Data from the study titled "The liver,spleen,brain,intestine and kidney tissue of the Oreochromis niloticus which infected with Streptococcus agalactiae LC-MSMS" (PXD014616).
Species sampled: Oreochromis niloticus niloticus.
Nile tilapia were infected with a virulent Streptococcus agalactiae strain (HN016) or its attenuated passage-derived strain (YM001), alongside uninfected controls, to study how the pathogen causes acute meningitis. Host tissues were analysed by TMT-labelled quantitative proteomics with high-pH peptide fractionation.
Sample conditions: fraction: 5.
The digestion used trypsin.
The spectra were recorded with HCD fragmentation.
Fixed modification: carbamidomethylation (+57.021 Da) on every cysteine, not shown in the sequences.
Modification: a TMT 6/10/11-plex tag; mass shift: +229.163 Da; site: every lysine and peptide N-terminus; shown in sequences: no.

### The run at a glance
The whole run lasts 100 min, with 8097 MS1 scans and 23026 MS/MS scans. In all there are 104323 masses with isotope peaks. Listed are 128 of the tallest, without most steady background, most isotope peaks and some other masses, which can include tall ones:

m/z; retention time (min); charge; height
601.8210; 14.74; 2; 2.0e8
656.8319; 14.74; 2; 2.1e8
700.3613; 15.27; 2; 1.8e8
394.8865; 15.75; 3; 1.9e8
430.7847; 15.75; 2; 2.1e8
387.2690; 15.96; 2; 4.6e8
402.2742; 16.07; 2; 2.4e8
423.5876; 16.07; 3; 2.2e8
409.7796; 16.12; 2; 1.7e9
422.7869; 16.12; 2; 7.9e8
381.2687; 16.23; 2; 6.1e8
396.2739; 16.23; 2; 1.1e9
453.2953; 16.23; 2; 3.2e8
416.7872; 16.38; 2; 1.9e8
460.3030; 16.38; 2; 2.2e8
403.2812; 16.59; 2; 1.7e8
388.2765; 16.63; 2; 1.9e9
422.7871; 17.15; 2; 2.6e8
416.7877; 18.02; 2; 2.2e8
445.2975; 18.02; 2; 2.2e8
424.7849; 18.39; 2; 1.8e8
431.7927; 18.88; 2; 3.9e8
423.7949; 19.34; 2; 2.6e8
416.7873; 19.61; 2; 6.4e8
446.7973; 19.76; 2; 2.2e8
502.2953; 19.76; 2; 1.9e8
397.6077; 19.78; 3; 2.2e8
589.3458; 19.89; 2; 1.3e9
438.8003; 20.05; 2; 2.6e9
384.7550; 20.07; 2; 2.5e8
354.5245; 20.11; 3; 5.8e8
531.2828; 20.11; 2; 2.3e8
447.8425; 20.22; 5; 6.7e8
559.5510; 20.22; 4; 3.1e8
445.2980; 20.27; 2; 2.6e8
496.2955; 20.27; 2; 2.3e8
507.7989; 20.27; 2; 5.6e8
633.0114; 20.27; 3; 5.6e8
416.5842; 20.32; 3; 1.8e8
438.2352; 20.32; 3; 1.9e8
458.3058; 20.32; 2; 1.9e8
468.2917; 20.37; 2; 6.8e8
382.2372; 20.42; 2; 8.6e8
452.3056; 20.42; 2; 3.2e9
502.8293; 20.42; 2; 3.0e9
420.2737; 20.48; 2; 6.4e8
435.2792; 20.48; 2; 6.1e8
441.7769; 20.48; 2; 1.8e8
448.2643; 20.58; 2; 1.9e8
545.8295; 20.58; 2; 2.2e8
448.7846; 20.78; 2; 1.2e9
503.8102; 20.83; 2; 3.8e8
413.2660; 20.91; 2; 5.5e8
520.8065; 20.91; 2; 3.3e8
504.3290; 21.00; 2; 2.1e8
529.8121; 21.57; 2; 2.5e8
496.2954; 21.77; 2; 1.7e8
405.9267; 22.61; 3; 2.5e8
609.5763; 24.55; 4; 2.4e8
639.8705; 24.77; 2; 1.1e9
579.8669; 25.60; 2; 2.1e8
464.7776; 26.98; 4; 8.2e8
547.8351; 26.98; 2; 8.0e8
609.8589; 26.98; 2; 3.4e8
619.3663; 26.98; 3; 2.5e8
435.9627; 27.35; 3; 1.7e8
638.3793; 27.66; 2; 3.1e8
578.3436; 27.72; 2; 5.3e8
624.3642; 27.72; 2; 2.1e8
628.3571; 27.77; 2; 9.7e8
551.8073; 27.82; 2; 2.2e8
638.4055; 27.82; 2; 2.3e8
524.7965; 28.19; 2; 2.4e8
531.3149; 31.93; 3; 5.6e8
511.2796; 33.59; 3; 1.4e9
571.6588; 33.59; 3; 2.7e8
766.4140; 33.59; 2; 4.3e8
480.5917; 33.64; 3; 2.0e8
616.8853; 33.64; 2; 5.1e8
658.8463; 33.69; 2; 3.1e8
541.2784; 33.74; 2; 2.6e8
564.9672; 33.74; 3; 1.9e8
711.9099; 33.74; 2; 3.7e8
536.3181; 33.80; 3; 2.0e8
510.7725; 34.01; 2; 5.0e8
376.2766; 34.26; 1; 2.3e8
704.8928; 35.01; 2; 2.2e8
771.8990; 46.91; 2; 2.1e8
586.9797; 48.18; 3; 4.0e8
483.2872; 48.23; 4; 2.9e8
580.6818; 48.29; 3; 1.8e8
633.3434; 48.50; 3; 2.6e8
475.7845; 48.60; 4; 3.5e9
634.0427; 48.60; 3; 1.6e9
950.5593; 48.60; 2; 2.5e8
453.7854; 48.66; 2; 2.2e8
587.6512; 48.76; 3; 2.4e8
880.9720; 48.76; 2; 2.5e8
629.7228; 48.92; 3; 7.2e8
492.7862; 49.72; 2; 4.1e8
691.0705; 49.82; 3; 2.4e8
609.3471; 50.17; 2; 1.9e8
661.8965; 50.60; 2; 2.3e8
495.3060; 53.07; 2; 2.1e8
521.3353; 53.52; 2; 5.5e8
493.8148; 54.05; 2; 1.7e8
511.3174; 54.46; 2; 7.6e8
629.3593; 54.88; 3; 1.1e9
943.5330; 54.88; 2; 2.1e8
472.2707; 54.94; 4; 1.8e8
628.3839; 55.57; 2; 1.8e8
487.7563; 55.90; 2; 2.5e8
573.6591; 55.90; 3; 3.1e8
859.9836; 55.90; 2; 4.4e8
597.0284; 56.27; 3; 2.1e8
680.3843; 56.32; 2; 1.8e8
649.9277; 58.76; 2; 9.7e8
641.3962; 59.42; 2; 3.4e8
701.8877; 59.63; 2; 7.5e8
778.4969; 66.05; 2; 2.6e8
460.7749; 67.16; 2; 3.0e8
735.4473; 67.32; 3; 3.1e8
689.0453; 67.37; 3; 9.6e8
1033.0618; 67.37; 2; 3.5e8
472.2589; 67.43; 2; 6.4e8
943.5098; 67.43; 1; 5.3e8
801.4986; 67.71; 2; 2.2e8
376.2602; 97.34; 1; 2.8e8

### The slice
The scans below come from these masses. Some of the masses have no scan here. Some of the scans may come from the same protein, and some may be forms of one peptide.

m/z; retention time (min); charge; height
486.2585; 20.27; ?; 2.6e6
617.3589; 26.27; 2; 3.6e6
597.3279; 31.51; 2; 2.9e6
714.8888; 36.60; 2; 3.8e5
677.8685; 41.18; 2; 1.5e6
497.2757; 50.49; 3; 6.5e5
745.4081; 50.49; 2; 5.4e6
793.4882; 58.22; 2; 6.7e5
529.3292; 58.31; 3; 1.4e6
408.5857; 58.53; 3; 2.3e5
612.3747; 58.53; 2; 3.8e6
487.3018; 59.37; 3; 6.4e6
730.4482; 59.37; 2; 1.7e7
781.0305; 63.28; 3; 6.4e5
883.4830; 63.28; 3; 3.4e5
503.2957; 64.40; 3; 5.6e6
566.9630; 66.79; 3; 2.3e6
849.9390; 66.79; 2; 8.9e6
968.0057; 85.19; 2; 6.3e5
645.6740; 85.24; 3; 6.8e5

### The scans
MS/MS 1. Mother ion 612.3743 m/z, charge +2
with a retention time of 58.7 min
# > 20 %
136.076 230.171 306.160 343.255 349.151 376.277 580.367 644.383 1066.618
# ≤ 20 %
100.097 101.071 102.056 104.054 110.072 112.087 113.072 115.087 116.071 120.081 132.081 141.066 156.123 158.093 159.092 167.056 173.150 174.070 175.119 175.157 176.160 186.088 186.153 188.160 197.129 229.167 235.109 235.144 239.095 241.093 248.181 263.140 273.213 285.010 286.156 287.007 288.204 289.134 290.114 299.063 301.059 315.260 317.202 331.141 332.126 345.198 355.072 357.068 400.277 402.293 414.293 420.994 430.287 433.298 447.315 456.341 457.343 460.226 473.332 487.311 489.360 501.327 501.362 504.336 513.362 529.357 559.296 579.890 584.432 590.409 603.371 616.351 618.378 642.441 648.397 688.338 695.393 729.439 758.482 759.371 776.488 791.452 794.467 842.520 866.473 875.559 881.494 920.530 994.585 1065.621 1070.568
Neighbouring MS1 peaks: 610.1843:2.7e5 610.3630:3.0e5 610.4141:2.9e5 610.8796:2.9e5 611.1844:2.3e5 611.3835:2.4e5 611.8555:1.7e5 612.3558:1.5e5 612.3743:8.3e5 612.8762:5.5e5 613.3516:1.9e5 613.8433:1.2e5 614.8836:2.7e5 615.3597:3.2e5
What it could be:
1. LSVDFGK [99%]
From: a variant or close relative of Tubulin alpha chain (LOC109194646, A0A669EAN9)
Explained peaks: tag ion at 230.171, y1 at 376.277, b1 at 343.255, y3 at 580.367, b4 at 644.383, a1 at 315.260, b2 at 430.287, y2 at 433.298, y6 at 881.494, immonium F at 120.081, b3 at 529.357, y4 at 695.393, y5 at 794.467, a3 at 501.362, a2 at 402.293, prec-H2O^2 at 603.371, b5 at 791.452

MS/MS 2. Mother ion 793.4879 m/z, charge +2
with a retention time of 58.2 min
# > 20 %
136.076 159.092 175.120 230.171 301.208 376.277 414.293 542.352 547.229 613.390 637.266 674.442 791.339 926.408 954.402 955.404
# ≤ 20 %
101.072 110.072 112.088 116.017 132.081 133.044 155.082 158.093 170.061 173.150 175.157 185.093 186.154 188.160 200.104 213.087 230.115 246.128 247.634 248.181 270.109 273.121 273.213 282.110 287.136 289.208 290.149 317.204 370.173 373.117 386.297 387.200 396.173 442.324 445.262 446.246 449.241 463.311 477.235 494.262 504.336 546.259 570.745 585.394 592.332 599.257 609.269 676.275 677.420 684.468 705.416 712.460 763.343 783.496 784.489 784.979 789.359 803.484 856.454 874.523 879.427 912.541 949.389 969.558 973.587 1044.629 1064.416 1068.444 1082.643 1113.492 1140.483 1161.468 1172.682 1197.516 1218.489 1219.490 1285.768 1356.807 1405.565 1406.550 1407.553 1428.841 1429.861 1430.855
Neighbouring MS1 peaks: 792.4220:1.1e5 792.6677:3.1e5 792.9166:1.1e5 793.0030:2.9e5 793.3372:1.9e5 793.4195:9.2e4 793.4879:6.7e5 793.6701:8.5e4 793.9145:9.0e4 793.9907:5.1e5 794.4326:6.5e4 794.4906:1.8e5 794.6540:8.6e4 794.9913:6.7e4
What it could be:
1. AIQAVAEGLQK [99%]
From: non-specific serine/threonine protein kinase (AKT1, A0A669EM09)
Explained peaks: tag ion at 230.171, y1 at 376.277, b1 at 301.208, b2 at 414.293, b4 at 613.390, y4 at 674.442, b3 at 542.352, b5 at 712.460, y6 at 874.523, y2 at 504.336, a1 at 273.213, b7 at 912.541, y5 at 803.484, b6 at 783.496, y9 at 1172.682, y8 at 1044.629, y7 at 973.587, b8 at 969.558, immonium Q at 101.072, prec-NH3^2 at 784.979, a2 at 386.297, y10 at 1285.768, prec-H2O^2 at 784.489, b9 at 1082.643, a5 at 684.468, a4 at 585.394

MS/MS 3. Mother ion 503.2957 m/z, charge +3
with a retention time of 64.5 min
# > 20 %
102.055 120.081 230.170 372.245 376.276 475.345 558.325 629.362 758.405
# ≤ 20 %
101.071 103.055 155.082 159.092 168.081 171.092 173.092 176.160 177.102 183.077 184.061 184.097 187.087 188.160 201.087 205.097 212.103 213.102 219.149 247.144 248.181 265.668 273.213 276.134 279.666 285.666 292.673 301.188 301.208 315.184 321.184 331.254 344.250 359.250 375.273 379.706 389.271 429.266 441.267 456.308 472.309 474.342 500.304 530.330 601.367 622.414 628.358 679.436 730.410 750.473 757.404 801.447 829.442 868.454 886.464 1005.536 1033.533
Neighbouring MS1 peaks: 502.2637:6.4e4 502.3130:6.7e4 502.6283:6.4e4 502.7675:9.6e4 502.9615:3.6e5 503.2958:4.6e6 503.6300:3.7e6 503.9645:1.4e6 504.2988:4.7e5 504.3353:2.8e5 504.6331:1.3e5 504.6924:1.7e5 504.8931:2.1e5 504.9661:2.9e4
What it could be:
1. WTQSPGFVK [45%]
2. none of these [55%]
From: Polycystic kidney disease 1 like 2a (LOC100691524, I3JF53), if the peptide is right
Explained peaks: immonium F at 120.081, y1 at 376.276, y2 at 475.345, tag ion at 230.170, y4 at 679.436, b6 at 886.464, internal GF-CO at 177.102, y3 at 622.414, b5 at 829.442, internal FV-CO at 219.149, internal GF at 205.097, immonium W at 159.092, y1-NH3 at 359.250, a7 at 1005.536, internal FV at 247.144, internal PG at 155.082, b7 at 1033.533, immonium Q at 101.071, b6-H2O at 868.454, a5 at 801.447

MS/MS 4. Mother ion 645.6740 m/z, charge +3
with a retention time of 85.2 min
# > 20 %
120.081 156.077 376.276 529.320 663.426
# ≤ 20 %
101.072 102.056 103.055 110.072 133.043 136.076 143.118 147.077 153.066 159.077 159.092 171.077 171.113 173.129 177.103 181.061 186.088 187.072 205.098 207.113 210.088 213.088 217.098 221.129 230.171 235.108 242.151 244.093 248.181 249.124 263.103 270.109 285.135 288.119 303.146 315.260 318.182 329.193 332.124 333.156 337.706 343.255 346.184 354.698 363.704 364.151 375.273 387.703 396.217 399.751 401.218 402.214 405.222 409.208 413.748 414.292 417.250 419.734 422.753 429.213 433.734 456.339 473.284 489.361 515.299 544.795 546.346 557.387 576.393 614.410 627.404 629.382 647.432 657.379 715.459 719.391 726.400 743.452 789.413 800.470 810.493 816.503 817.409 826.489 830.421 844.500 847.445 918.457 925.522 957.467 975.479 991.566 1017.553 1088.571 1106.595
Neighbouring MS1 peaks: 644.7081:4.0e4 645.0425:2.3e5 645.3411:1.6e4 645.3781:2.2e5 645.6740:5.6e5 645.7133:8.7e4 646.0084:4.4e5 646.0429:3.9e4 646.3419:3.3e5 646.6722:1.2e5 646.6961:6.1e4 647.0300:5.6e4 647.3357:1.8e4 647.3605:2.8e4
What it could be:
1. LADQCTGLQGFLVFH [99%]
From: Tubulin alpha chain (LOC109194646, A0A669EAN9)
Explained peaks: immonium F at 120.081, y1 at 156.077, b3 at 529.320, y2 at 303.146, tag ion at 230.171, b1 at 343.255, b4 at 657.379, immonium H at 110.072, b7 at 975.479, b2 at 414.292, immonium Q at 101.072, immonium C(cam) at 133.043, internal GFL at 318.182, a1 at 315.260, y3 at 402.214, y2-H2O at 285.135, b5 at 817.409, y6 at 719.391, internal QGF at 333.156, y7-NH3 at 830.421, a4 at 629.382, b8 at 1088.571, y4 at 515.299, internal GFLV at 417.250, a5 at 789.413, b6 at 918.457, y9 at 1017.553, y7 at 847.445, b7-H2O at 957.467

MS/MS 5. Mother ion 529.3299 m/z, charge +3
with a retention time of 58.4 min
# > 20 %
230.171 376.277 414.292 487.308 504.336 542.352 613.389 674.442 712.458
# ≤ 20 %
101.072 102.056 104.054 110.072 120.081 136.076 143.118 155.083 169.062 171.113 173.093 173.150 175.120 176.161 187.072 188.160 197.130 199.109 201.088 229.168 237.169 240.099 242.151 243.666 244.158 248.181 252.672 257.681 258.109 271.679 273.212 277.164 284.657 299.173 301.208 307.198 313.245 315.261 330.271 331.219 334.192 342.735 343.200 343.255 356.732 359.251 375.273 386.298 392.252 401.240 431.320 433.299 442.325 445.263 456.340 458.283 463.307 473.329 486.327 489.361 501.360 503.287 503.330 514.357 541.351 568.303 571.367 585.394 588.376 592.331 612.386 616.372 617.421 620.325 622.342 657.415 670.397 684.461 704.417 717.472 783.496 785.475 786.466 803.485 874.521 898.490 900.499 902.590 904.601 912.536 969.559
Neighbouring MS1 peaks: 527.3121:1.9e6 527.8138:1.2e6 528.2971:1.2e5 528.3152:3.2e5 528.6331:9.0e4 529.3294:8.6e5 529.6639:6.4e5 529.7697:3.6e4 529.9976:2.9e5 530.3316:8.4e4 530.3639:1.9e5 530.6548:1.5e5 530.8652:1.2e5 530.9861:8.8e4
Same neutral mass as scan 2, in a different charge state and at about the same time. The peaks in common include scan 2's b6, b7, b8, y1, y2, y4, y5 and y6.
What it could be:
1. AIQAVAEGLQK [99%]
From: non-specific serine/threonine protein kinase (AKT1, A0A669EM09)
Explained peaks: b4 at 613.389, y1 at 376.277, y2 at 504.336, b3 at 542.352, tag ion at 230.171, b5 at 712.458, y4 at 674.442, y2-NH3 at 487.308, b2 at 414.292, internal AV-CO at 143.118, internal AE at 201.088, b6 at 783.496, immonium E at 102.056, immonium Q at 101.072, b1 at 301.208, internal AEG at 258.109, b8 at 969.559, y6 at 874.521, y3 at 617.421, y5 at 803.485, y2-NH3^2 at 244.158, internal AV at 171.113, a4 at 585.394, y2-H2O at 486.327, a5 at 684.461, b7 at 912.536, internal AE-CO at 173.093, internal EG at 187.072, a2 at 386.298, a1 at 273.212, a3 at 514.357, y2^2 at 252.672, internal EG-H2O at 169.062, y5-H2O at 785.475, internal IQ at 242.151, y1-NH3 at 359.251, y4-NH3 at 657.415, internal QAV at 299.173, y5-NH3 at 786.466, internal AEG-H2O at 240.099

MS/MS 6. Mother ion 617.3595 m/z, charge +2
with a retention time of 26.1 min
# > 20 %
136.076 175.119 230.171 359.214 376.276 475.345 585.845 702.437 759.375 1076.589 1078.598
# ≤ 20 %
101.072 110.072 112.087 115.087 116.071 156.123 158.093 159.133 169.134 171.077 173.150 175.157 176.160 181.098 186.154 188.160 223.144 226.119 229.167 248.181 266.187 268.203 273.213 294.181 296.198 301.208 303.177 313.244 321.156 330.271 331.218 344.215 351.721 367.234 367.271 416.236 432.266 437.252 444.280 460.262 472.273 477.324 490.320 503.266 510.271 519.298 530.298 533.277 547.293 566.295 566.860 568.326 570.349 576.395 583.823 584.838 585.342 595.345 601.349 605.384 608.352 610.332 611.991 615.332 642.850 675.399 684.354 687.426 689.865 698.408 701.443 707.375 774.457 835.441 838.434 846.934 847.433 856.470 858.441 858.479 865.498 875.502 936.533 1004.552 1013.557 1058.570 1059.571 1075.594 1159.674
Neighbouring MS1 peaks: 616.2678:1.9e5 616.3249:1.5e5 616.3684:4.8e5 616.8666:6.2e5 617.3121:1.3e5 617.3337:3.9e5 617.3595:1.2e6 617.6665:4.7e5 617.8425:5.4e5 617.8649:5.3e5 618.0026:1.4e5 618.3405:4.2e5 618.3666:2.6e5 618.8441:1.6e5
What it could be:
1. ETSPDVK [90%]
From: Pleckstrin homology domain containing, family O member 2 (plekho2, A0A669DW34)
Explained peaks: tag ion at 230.171, y2 at 475.345, y1 at 376.276, b5 at 759.375, b1 at 359.214, y4 at 687.426, b3 at 547.293, a1 at 331.218, y6 at 875.502, b2 at 460.262, prec-H2O^2 at 608.352, y5 at 774.457, y4^2 at 344.215, a3 at 519.298, y6-NH3 at 858.479, a2 at 432.266, b6 at 858.441

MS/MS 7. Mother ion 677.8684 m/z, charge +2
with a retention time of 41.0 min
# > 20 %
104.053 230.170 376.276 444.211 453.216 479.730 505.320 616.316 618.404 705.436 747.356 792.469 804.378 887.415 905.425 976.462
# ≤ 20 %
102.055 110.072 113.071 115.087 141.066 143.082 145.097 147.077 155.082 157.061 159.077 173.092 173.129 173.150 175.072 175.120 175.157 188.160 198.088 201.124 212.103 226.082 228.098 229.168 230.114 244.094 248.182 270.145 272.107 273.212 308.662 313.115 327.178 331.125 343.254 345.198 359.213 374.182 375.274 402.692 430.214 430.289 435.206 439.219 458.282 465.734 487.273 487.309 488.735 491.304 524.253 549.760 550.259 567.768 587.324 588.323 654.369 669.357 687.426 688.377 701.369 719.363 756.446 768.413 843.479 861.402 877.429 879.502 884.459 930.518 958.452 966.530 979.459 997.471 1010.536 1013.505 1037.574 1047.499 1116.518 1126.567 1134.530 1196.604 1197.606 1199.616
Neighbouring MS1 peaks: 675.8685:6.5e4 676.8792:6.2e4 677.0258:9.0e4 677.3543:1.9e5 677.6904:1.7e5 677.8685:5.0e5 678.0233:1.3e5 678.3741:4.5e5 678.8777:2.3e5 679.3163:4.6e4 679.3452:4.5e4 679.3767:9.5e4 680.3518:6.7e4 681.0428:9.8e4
What it could be:
1. DLENYDK [90%]
From: Pleckstrin homology domain containing, family O member 2 (plekho2, A0A669DW34)
Explained peaks: y1 at 376.276, tag ion at 230.170, b1 at 345.198, b6 at 979.459, immonium E at 102.055, b3 at 587.324, b4 at 701.369, b2 at 458.282, a2 at 430.289, prec-NH3^2 at 669.357, y6 at 1010.536, y3 at 654.369, y4 at 768.413, y2 at 491.304

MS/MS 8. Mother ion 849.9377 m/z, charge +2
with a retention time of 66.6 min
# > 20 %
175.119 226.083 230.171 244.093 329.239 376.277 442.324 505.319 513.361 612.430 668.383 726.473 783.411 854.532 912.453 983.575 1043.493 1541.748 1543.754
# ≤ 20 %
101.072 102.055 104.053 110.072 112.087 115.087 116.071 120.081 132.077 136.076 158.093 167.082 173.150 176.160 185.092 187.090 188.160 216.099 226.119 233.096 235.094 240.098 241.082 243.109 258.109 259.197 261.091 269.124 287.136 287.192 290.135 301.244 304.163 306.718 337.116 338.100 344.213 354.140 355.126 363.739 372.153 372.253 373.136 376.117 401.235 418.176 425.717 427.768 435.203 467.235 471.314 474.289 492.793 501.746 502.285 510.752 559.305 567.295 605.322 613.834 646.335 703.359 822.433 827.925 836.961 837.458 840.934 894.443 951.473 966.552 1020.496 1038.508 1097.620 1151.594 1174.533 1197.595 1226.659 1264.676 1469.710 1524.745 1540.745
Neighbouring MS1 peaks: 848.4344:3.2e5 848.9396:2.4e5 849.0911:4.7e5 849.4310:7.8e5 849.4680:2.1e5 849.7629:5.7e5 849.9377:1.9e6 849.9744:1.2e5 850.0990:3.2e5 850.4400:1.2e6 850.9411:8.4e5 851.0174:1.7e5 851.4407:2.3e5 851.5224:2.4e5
What it could be:
1. GGGTGSGFTSLLMER [99%]
From: Tubulin alpha chain (LOC109194646, A0A669EAN9)
Explained peaks: tag ion at 230.171, y1 at 175.119, immonium F at 120.081, immonium M at 104.053, immonium E at 102.055, b7 at 703.359, prec-H2O^2 at 840.934, b10 at 1038.508, b11 at 1151.594, b10-H2O at 1020.496, b1 at 287.192, y3-NH3 at 418.176, b12 at 1264.676, b9 at 951.473, y1-NH3 at 158.093, b4 at 502.285, y2-NH3 at 287.136, y2 at 304.163, b5 at 559.305, immonium R-NH3 at 112.087, a4 at 474.289, y11 at 1197.595, b2 at 344.213, b6 at 646.335, b3 at 401.235, y3 at 435.203, a1 at 259.197

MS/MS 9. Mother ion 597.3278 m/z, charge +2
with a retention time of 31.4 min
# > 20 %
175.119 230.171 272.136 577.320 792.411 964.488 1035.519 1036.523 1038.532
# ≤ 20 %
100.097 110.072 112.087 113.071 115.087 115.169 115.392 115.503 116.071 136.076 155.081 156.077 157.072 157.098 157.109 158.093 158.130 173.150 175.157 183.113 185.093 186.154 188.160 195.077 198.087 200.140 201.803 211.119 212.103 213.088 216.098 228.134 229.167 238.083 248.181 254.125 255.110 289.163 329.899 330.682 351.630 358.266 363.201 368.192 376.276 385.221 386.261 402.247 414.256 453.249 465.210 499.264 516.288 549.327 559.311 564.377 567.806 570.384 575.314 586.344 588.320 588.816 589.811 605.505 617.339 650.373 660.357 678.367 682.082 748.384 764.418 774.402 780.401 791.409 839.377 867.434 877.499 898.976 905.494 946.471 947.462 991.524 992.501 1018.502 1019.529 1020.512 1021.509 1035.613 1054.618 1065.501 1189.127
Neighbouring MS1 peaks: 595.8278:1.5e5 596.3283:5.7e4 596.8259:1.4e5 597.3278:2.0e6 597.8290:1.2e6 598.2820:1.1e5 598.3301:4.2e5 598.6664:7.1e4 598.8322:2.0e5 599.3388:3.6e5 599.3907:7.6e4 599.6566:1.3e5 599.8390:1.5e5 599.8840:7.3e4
What it could be:
1. PSYTNLNR [70%]
2. PSYTNINR [25%]
From: Tubulin alpha chain (LOC109194646, A0A669EAN9)
Explained peaks under the best match: tag ion at 230.171, y1 at 175.119, b5 at 792.411, y2-NH3 at 272.136, b3 at 577.320, immonium R-NH3 at 112.087, y1-NH3 at 158.093, b2 at 414.256, b4 at 678.367, prec-NH3^2 at 588.816, b7 at 1019.529, immonium Y at 136.076, b6 at 905.494, y7 at 867.434, prec-H2O^2 at 588.320, a3 at 549.327, y2 at 289.163, y5 at 617.339, y4-NH3 at 499.264, y6 at 780.401, a6 at 877.499, b4-H2O at 660.357, y4 at 516.288, y3 at 402.247, y1-H2O at 157.109, a5 at 764.418, a2 at 386.261, a4 at 650.373, y3-NH3 at 385.221, b3-H2O at 559.311, b5-H2O at 774.402

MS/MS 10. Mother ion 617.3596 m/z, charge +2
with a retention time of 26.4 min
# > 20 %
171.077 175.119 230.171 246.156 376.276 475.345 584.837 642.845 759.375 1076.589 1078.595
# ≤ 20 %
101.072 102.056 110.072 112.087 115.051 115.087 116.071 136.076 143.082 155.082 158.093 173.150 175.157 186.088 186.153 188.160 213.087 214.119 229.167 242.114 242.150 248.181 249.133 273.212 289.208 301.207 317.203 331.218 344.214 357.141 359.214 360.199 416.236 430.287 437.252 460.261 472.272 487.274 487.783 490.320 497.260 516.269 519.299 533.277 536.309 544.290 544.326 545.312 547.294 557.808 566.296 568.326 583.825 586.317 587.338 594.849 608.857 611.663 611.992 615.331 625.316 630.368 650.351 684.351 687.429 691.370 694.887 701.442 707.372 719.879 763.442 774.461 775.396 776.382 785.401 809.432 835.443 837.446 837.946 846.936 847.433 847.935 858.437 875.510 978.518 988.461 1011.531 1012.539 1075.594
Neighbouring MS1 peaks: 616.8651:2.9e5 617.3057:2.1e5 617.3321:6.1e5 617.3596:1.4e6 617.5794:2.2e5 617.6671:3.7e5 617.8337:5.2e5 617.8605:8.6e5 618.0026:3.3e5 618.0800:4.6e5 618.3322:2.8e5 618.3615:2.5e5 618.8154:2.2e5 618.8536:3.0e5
Same precursor as scan 6 and at about the same time. The peaks in common include scan 6's b5, b6, y1, y2, y4, y4^2, y5 and y6.
What it could be:
1. ETSPDVK [80%]
2. none of these [20%]
From: Pleckstrin homology domain containing, family O member 2 (plekho2, A0A669DW34), if the peptide is right
Explained peaks: tag ion at 230.171, y1 at 376.276, y2 at 475.345, b5 at 759.375, b1 at 359.214, a1 at 331.218, y4 at 687.429, b3 at 547.294, y4^2 at 344.214, immonium E at 102.056, y6 at 875.510, b2 at 460.261, y5 at 774.461, b6 at 858.437, a3 at 519.299

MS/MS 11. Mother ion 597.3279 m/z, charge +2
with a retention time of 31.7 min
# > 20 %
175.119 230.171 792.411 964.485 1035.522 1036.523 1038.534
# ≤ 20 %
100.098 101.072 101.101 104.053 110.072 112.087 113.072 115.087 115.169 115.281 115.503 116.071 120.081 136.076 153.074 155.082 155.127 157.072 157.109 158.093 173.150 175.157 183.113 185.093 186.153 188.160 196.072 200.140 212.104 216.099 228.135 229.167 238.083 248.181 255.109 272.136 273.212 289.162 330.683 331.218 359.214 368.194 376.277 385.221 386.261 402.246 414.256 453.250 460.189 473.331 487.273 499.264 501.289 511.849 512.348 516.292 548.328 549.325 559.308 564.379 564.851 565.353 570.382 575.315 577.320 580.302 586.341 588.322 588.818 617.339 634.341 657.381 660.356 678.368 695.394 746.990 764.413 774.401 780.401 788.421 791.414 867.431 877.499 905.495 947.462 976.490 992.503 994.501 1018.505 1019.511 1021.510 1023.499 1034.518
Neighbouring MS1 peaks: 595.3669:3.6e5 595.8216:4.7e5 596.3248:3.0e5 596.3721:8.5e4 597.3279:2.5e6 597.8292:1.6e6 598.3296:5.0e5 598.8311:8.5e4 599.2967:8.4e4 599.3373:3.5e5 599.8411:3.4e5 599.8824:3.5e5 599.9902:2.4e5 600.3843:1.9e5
What it could be:
1. PSYTNLNR [70%]
2. PSYTNINR [25%]
From: Tubulin alpha chain (LOC109194646, A0A669EAN9)
Explained peaks under the best match: tag ion at 230.171, y1 at 175.119, b5 at 792.411, y2-NH3 at 272.136, b2 at 414.256, b3 at 577.320, immonium R-NH3 at 112.087, prec-NH3^2 at 588.818, b4 at 678.368, y1-NH3 at 158.093, immonium Y at 136.076, y7 at 867.431, b6 at 905.495, a3 at 549.325, y2 at 289.162, a6 at 877.499, prec-H2O^2 at 588.322, a5 at 764.413, b4-H2O at 660.356, a2 at 386.261, y3-NH3 at 385.221, y4-NH3 at 499.264, y6 at 780.401, y5 at 617.339, y3 at 402.246, b5-H2O at 774.401, y1-H2O at 157.109, y4 at 516.292, b3-H2O at 559.308

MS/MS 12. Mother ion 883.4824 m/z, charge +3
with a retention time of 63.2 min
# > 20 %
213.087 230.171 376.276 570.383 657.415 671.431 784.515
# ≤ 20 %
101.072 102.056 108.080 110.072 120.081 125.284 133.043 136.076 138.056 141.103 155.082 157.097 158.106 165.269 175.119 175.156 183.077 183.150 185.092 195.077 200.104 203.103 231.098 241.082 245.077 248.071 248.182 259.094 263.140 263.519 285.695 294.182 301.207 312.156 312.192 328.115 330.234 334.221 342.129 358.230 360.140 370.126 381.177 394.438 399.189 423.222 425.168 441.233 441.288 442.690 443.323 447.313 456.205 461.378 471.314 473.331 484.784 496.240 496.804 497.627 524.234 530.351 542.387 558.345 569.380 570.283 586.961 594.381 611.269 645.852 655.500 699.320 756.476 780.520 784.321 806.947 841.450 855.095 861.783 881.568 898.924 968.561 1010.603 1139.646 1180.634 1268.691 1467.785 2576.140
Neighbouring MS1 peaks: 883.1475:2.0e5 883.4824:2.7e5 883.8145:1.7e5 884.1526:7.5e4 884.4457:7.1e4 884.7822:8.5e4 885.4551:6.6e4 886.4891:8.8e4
What it could be:
1. QLVPITEEEAQPDPDVSPPK at M+1 [99%]
From: Pleckstrin homology domain containing, family O member 2 (plekho2, A0A669DW34)
Explained peaks: b3 at 570.383, y1 at 376.276, y4 at 657.415, internal PD at 213.087, tag ion at 230.171, b2 at 471.314, y2 at 473.331, b5 at 780.520, y7 at 968.561, internal EE at 259.094, immonium E at 102.056, y9 at 1180.634, internal PDV at 312.156, internal SP at 185.092, internal PDPD at 425.168, internal TE at 231.098, b1 at 358.230, b6 at 881.568, b9 at 1268.691, y3^2 at 285.695, a3 at 542.387, internal PDVS at 399.189, internal PIT-H2O at 294.182, internal DPD at 328.115, y7^2 at 484.784, internal TEE at 360.140, b11 at 1467.785, immonium Q at 101.072, internal PDPDVS at 611.269, b8 at 1139.646, b7 at 1010.603, internal PITEEE at 699.320, internal PDPDV at 524.234, y5 at 756.476, a1 at 330.234, internal SP-CO at 157.097, internal PITE at 441.233, internal PDVSP at 496.240, internal EE-H2O at 241.082, y10-H2O^2 at 645.852, internal PIT at 312.192, internal TEE-H2O at 342.129, internal TE-CO at 203.103, a2 at 443.323, internal AQ at 200.104

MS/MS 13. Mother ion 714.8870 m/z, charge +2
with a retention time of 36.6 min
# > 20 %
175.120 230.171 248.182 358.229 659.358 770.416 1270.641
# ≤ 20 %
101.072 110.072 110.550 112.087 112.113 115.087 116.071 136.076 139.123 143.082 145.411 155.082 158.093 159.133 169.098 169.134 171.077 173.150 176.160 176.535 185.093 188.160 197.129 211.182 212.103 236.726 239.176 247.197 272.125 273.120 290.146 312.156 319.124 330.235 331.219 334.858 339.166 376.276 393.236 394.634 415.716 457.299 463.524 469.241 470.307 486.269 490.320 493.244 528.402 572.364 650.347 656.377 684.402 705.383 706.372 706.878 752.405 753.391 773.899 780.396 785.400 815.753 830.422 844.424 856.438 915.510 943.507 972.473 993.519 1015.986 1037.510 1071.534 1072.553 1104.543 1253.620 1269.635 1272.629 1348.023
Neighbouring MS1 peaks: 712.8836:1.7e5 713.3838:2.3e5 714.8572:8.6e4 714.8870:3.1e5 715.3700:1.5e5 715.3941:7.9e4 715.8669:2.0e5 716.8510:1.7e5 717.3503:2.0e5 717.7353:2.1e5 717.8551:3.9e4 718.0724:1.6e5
What it could be:
1. QVSDNGLPVDR [99%]
From: Flavin-containing monooxygenase (LOC100704493, A0A669FA96)
Explained peaks: tag ion at 230.171, y1 at 175.120, b1 at 358.229, b4 at 659.358, y7 at 770.416, b6 at 830.422, b7 at 943.507, a1 at 330.235, b2 at 457.299, internal PVD at 312.156, y4-NH3 at 469.241, y1-NH3 at 158.093, a7 at 915.510, y4 at 486.269, immonium R-NH3 at 112.087, y9 at 972.473, y10 at 1071.534, y2-NH3 at 273.120, prec-NH3^2 iso1 at 706.878, immonium Q at 101.072, prec-NH3^2 at 706.372, y7-H2O at 752.405, y2 at 290.146, y7-NH3 at 753.391, y6 at 656.377

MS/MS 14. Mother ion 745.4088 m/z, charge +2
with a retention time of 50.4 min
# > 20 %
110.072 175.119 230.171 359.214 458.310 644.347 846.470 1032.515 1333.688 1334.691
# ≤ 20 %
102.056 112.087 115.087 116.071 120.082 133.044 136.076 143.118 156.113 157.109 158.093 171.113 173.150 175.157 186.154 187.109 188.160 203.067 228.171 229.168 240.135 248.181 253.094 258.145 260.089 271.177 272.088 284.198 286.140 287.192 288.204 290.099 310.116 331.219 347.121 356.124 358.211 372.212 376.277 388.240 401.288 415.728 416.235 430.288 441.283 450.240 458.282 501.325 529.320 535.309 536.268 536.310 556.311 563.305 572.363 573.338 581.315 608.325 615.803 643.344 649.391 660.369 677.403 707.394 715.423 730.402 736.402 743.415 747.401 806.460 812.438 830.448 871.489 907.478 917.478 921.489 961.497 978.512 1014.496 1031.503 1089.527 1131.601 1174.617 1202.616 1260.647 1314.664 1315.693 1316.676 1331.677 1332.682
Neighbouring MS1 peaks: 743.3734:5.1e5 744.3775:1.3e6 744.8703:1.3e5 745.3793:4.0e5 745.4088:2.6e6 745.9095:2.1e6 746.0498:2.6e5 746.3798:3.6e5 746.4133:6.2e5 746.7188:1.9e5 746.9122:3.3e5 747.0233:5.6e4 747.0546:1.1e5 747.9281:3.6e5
What it could be:
1. EVADVSSDGILR [99%]
From: Pleckstrin homology domain containing, family O member 2 (plekho2, A0A669DW34)
Explained peaks: y4 at 458.310, tag ion at 230.171, y1 at 175.119, b4 at 644.347, b1 at 359.214, b8 at 1032.515, y8 at 846.470, a1 at 331.219, b9 at 1089.527, y2-NH3 at 271.177, b2 at 458.282, b5 at 743.415, y11 at 1131.601, y1-NH3 at 158.093, b3 at 529.320, prec-H2O^2 at 736.402, b6 at 830.448, y9 at 961.497, a2 at 430.288, y7 at 747.401, b10 at 1202.616, b11 at 1315.693, internal VAD at 286.140, y2 at 288.204, immonium R-NH3 at 112.087, y6-NH3 at 643.344, a10 at 1174.617, internal VA at 171.113, y6 at 660.369, internal VA-CO at 143.118, b8-H2O at 1014.496, internal SDG at 260.089, y1-H2O at 157.109, a5 at 715.423, internal SSDG at 347.121, y4-NH3 at 441.283, b6-H2O at 812.438, y5 at 573.338, internal VS at 187.109, internal GIL at 284.198, y3 at 401.288, y5-NH3 at 556.311, internal SSD at 290.099, internal SD at 203.067, internal SSD-H2O at 272.088, a3 at 501.325, immonium E at 102.056, b7 at 917.478

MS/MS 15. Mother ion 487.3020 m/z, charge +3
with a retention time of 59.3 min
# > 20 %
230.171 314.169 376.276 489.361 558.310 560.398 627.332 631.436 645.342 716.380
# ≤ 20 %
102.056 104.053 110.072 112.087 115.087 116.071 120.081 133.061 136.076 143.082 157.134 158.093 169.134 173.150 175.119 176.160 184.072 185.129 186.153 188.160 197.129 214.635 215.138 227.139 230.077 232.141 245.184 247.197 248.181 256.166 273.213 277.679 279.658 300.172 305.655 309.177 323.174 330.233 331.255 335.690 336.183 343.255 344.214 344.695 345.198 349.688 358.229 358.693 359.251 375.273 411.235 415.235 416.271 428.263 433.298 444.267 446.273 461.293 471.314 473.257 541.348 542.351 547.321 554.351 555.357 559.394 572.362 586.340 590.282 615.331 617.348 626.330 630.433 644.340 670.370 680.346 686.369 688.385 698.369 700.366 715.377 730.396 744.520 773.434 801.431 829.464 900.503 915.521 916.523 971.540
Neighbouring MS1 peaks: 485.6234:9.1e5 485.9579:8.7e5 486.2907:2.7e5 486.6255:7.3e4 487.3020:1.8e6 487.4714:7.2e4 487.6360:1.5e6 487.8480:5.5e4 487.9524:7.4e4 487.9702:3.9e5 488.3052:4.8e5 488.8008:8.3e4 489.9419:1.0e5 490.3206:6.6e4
What it could be:
1. DVNSAIAAIK [99%]
From: a variant or close relative of Tubulin alpha chain (LOC109194646, A0A669EAN9)
Explained peaks: y1 at 376.276, b5 at 716.380, y2 at 489.361, b4 at 645.342, y3 at 560.398, y4 at 631.436, b4-H2O at 627.332, tag ion at 230.171, b3 at 558.310, a5 at 688.385, internal AI-CO at 157.134, b2 at 444.267, b5-H2O at 698.369, b6 at 829.464, b1 at 345.198, internal AI at 185.129, a4 at 617.348, internal AA-CO at 115.087, internal AA at 143.082, y5 at 744.520, b7 at 900.503, y2^2 at 245.184, internal AIA at 256.166, a2 at 416.271, b8 at 971.540, y1-NH3 at 359.251
Probable co-eluting peptide: NELSGALTGLTR, charge 3, m/z 487.62; its peaks: y1 at 175.119, y4 at 446.273, b2 at 473.257, y5 at 547.321, b3 at 586.340, b5 at 730.396, b6 at 801.431

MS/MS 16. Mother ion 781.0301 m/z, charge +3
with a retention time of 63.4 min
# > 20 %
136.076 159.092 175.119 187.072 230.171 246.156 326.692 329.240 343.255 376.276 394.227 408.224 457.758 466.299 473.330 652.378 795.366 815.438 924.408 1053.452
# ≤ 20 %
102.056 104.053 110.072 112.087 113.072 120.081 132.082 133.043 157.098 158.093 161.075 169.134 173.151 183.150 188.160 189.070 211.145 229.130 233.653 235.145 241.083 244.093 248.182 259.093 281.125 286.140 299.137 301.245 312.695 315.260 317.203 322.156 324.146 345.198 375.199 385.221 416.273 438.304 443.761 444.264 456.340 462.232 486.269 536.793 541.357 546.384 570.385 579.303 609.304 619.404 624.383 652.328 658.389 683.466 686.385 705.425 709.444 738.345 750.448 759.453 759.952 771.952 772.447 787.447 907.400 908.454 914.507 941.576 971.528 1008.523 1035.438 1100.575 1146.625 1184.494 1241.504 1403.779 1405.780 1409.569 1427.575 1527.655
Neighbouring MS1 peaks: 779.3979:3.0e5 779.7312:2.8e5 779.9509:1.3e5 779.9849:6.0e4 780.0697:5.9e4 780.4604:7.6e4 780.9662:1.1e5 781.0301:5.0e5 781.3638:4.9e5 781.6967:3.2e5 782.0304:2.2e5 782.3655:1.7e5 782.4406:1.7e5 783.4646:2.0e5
What it could be:
1. VHWYVGEGMEEGEFSEAR [99%]
From: Tubulin alpha chain (LOC109194646, A0A669EAN9)
Explained peaks: immonium W at 159.092, b2 at 466.299, tag ion at 230.171, b3^2 at 326.692, immonium Y at 136.076, y7 at 795.366, b4^2 at 408.224, b3 at 652.378, y2 at 246.156, y8 at 924.408, y1 at 175.119, b5^2 at 457.758, b4 at 815.438, internal GE at 187.072, b1 at 329.240, y9 at 1053.452, y5 at 609.304, immonium F at 120.081, y13 at 1427.575, internal GEG at 244.093, y11 at 1241.504, immonium H at 110.072, b8^2 at 579.303, immonium M at 104.053, b6^2 at 486.269, b5 at 914.507, y4 at 462.232, immonium E at 102.056, a1 at 301.245, a2 at 438.304, a3 at 624.383, internal EE-H2O at 241.083, y6 at 738.345, y9-H2O at 1035.438, y3 at 375.199, y1-NH3 at 158.093, internal EE at 259.093, y10 at 1184.494, a4 at 787.447, y13-H2O at 1409.569, internal HW at 324.146, y2-NH3 at 229.130, b2^2 at 233.653, b7 at 1100.575, internal VG at 157.098, b6 at 971.528, internal VGE at 286.140, internal GM at 189.070, internal GM-CO at 161.075, immonium R-NH3 at 112.087

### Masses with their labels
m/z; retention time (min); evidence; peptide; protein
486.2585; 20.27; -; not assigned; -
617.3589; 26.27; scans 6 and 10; ETSPDVK; plekho2
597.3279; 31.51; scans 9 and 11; PSYTNLNR (I or L uncertain); Tubulin alpha chain (A0A669EAN9)
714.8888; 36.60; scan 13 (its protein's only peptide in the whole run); QVSDNGLPVDR; Flavin-containing monooxygenase (A0A669FA96) (rests on one peptide)
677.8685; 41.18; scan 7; DLENYDK; plekho2
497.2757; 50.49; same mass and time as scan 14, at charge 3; EVADVSSDGILR; plekho2
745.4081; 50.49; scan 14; EVADVSSDGILR; plekho2
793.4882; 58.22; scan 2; AIQAVAEGLQK; AKT1
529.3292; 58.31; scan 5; AIQAVAEGLQK; AKT1
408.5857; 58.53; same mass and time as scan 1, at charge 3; LSVDFGK; a variant or close relative of Tubulin alpha chain (A0A669EAN9)
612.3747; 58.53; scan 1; LSVDFGK; a variant or close relative of Tubulin alpha chain (A0A669EAN9)
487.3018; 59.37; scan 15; DVNSAIAAIK; a variant or close relative of Tubulin alpha chain (A0A669EAN9)
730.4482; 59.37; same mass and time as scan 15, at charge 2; DVNSAIAAIK; a variant or close relative of Tubulin alpha chain (A0A669EAN9)
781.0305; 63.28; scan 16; VHWYVGEGMEEGEFSEAR; Tubulin alpha chain (A0A669EAN9)
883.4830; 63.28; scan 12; QLVPITEEEAQPDPDVSPPK at M+1; plekho2
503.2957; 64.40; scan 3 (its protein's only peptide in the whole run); WTQSPGFVK (only a guess); Polycystic kidney disease 1 like 2a (I3JF53), if the peptide is right (rests on one peptide)
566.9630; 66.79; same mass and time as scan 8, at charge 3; GGGTGSGFTSLLMER; Tubulin alpha chain (A0A669EAN9)
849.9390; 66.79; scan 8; GGGTGSGFTSLLMER; Tubulin alpha chain (A0A669EAN9)
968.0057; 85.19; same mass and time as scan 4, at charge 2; LADQCTGLQGFLVFH; Tubulin alpha chain (A0A669EAN9)
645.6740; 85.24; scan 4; LADQCTGLQGFLVFH; Tubulin alpha chain (A0A669EAN9)

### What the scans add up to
- Scans 1, 4, 8, 9, 11, 15 and 16: 6 peptides of Tubulin alpha chain (LOC109194646, A0A669EAN9) or of its close relatives.
- Scans 6, 7, 12 and 14: 4 peptides of Pleckstrin homology domain containing, family O member 2 (plekho2, A0A669DW34). These scans cover residues 62-68, 161-172, 201-220 and 374-380 of its 685 residues. Scan 10 may belong here too.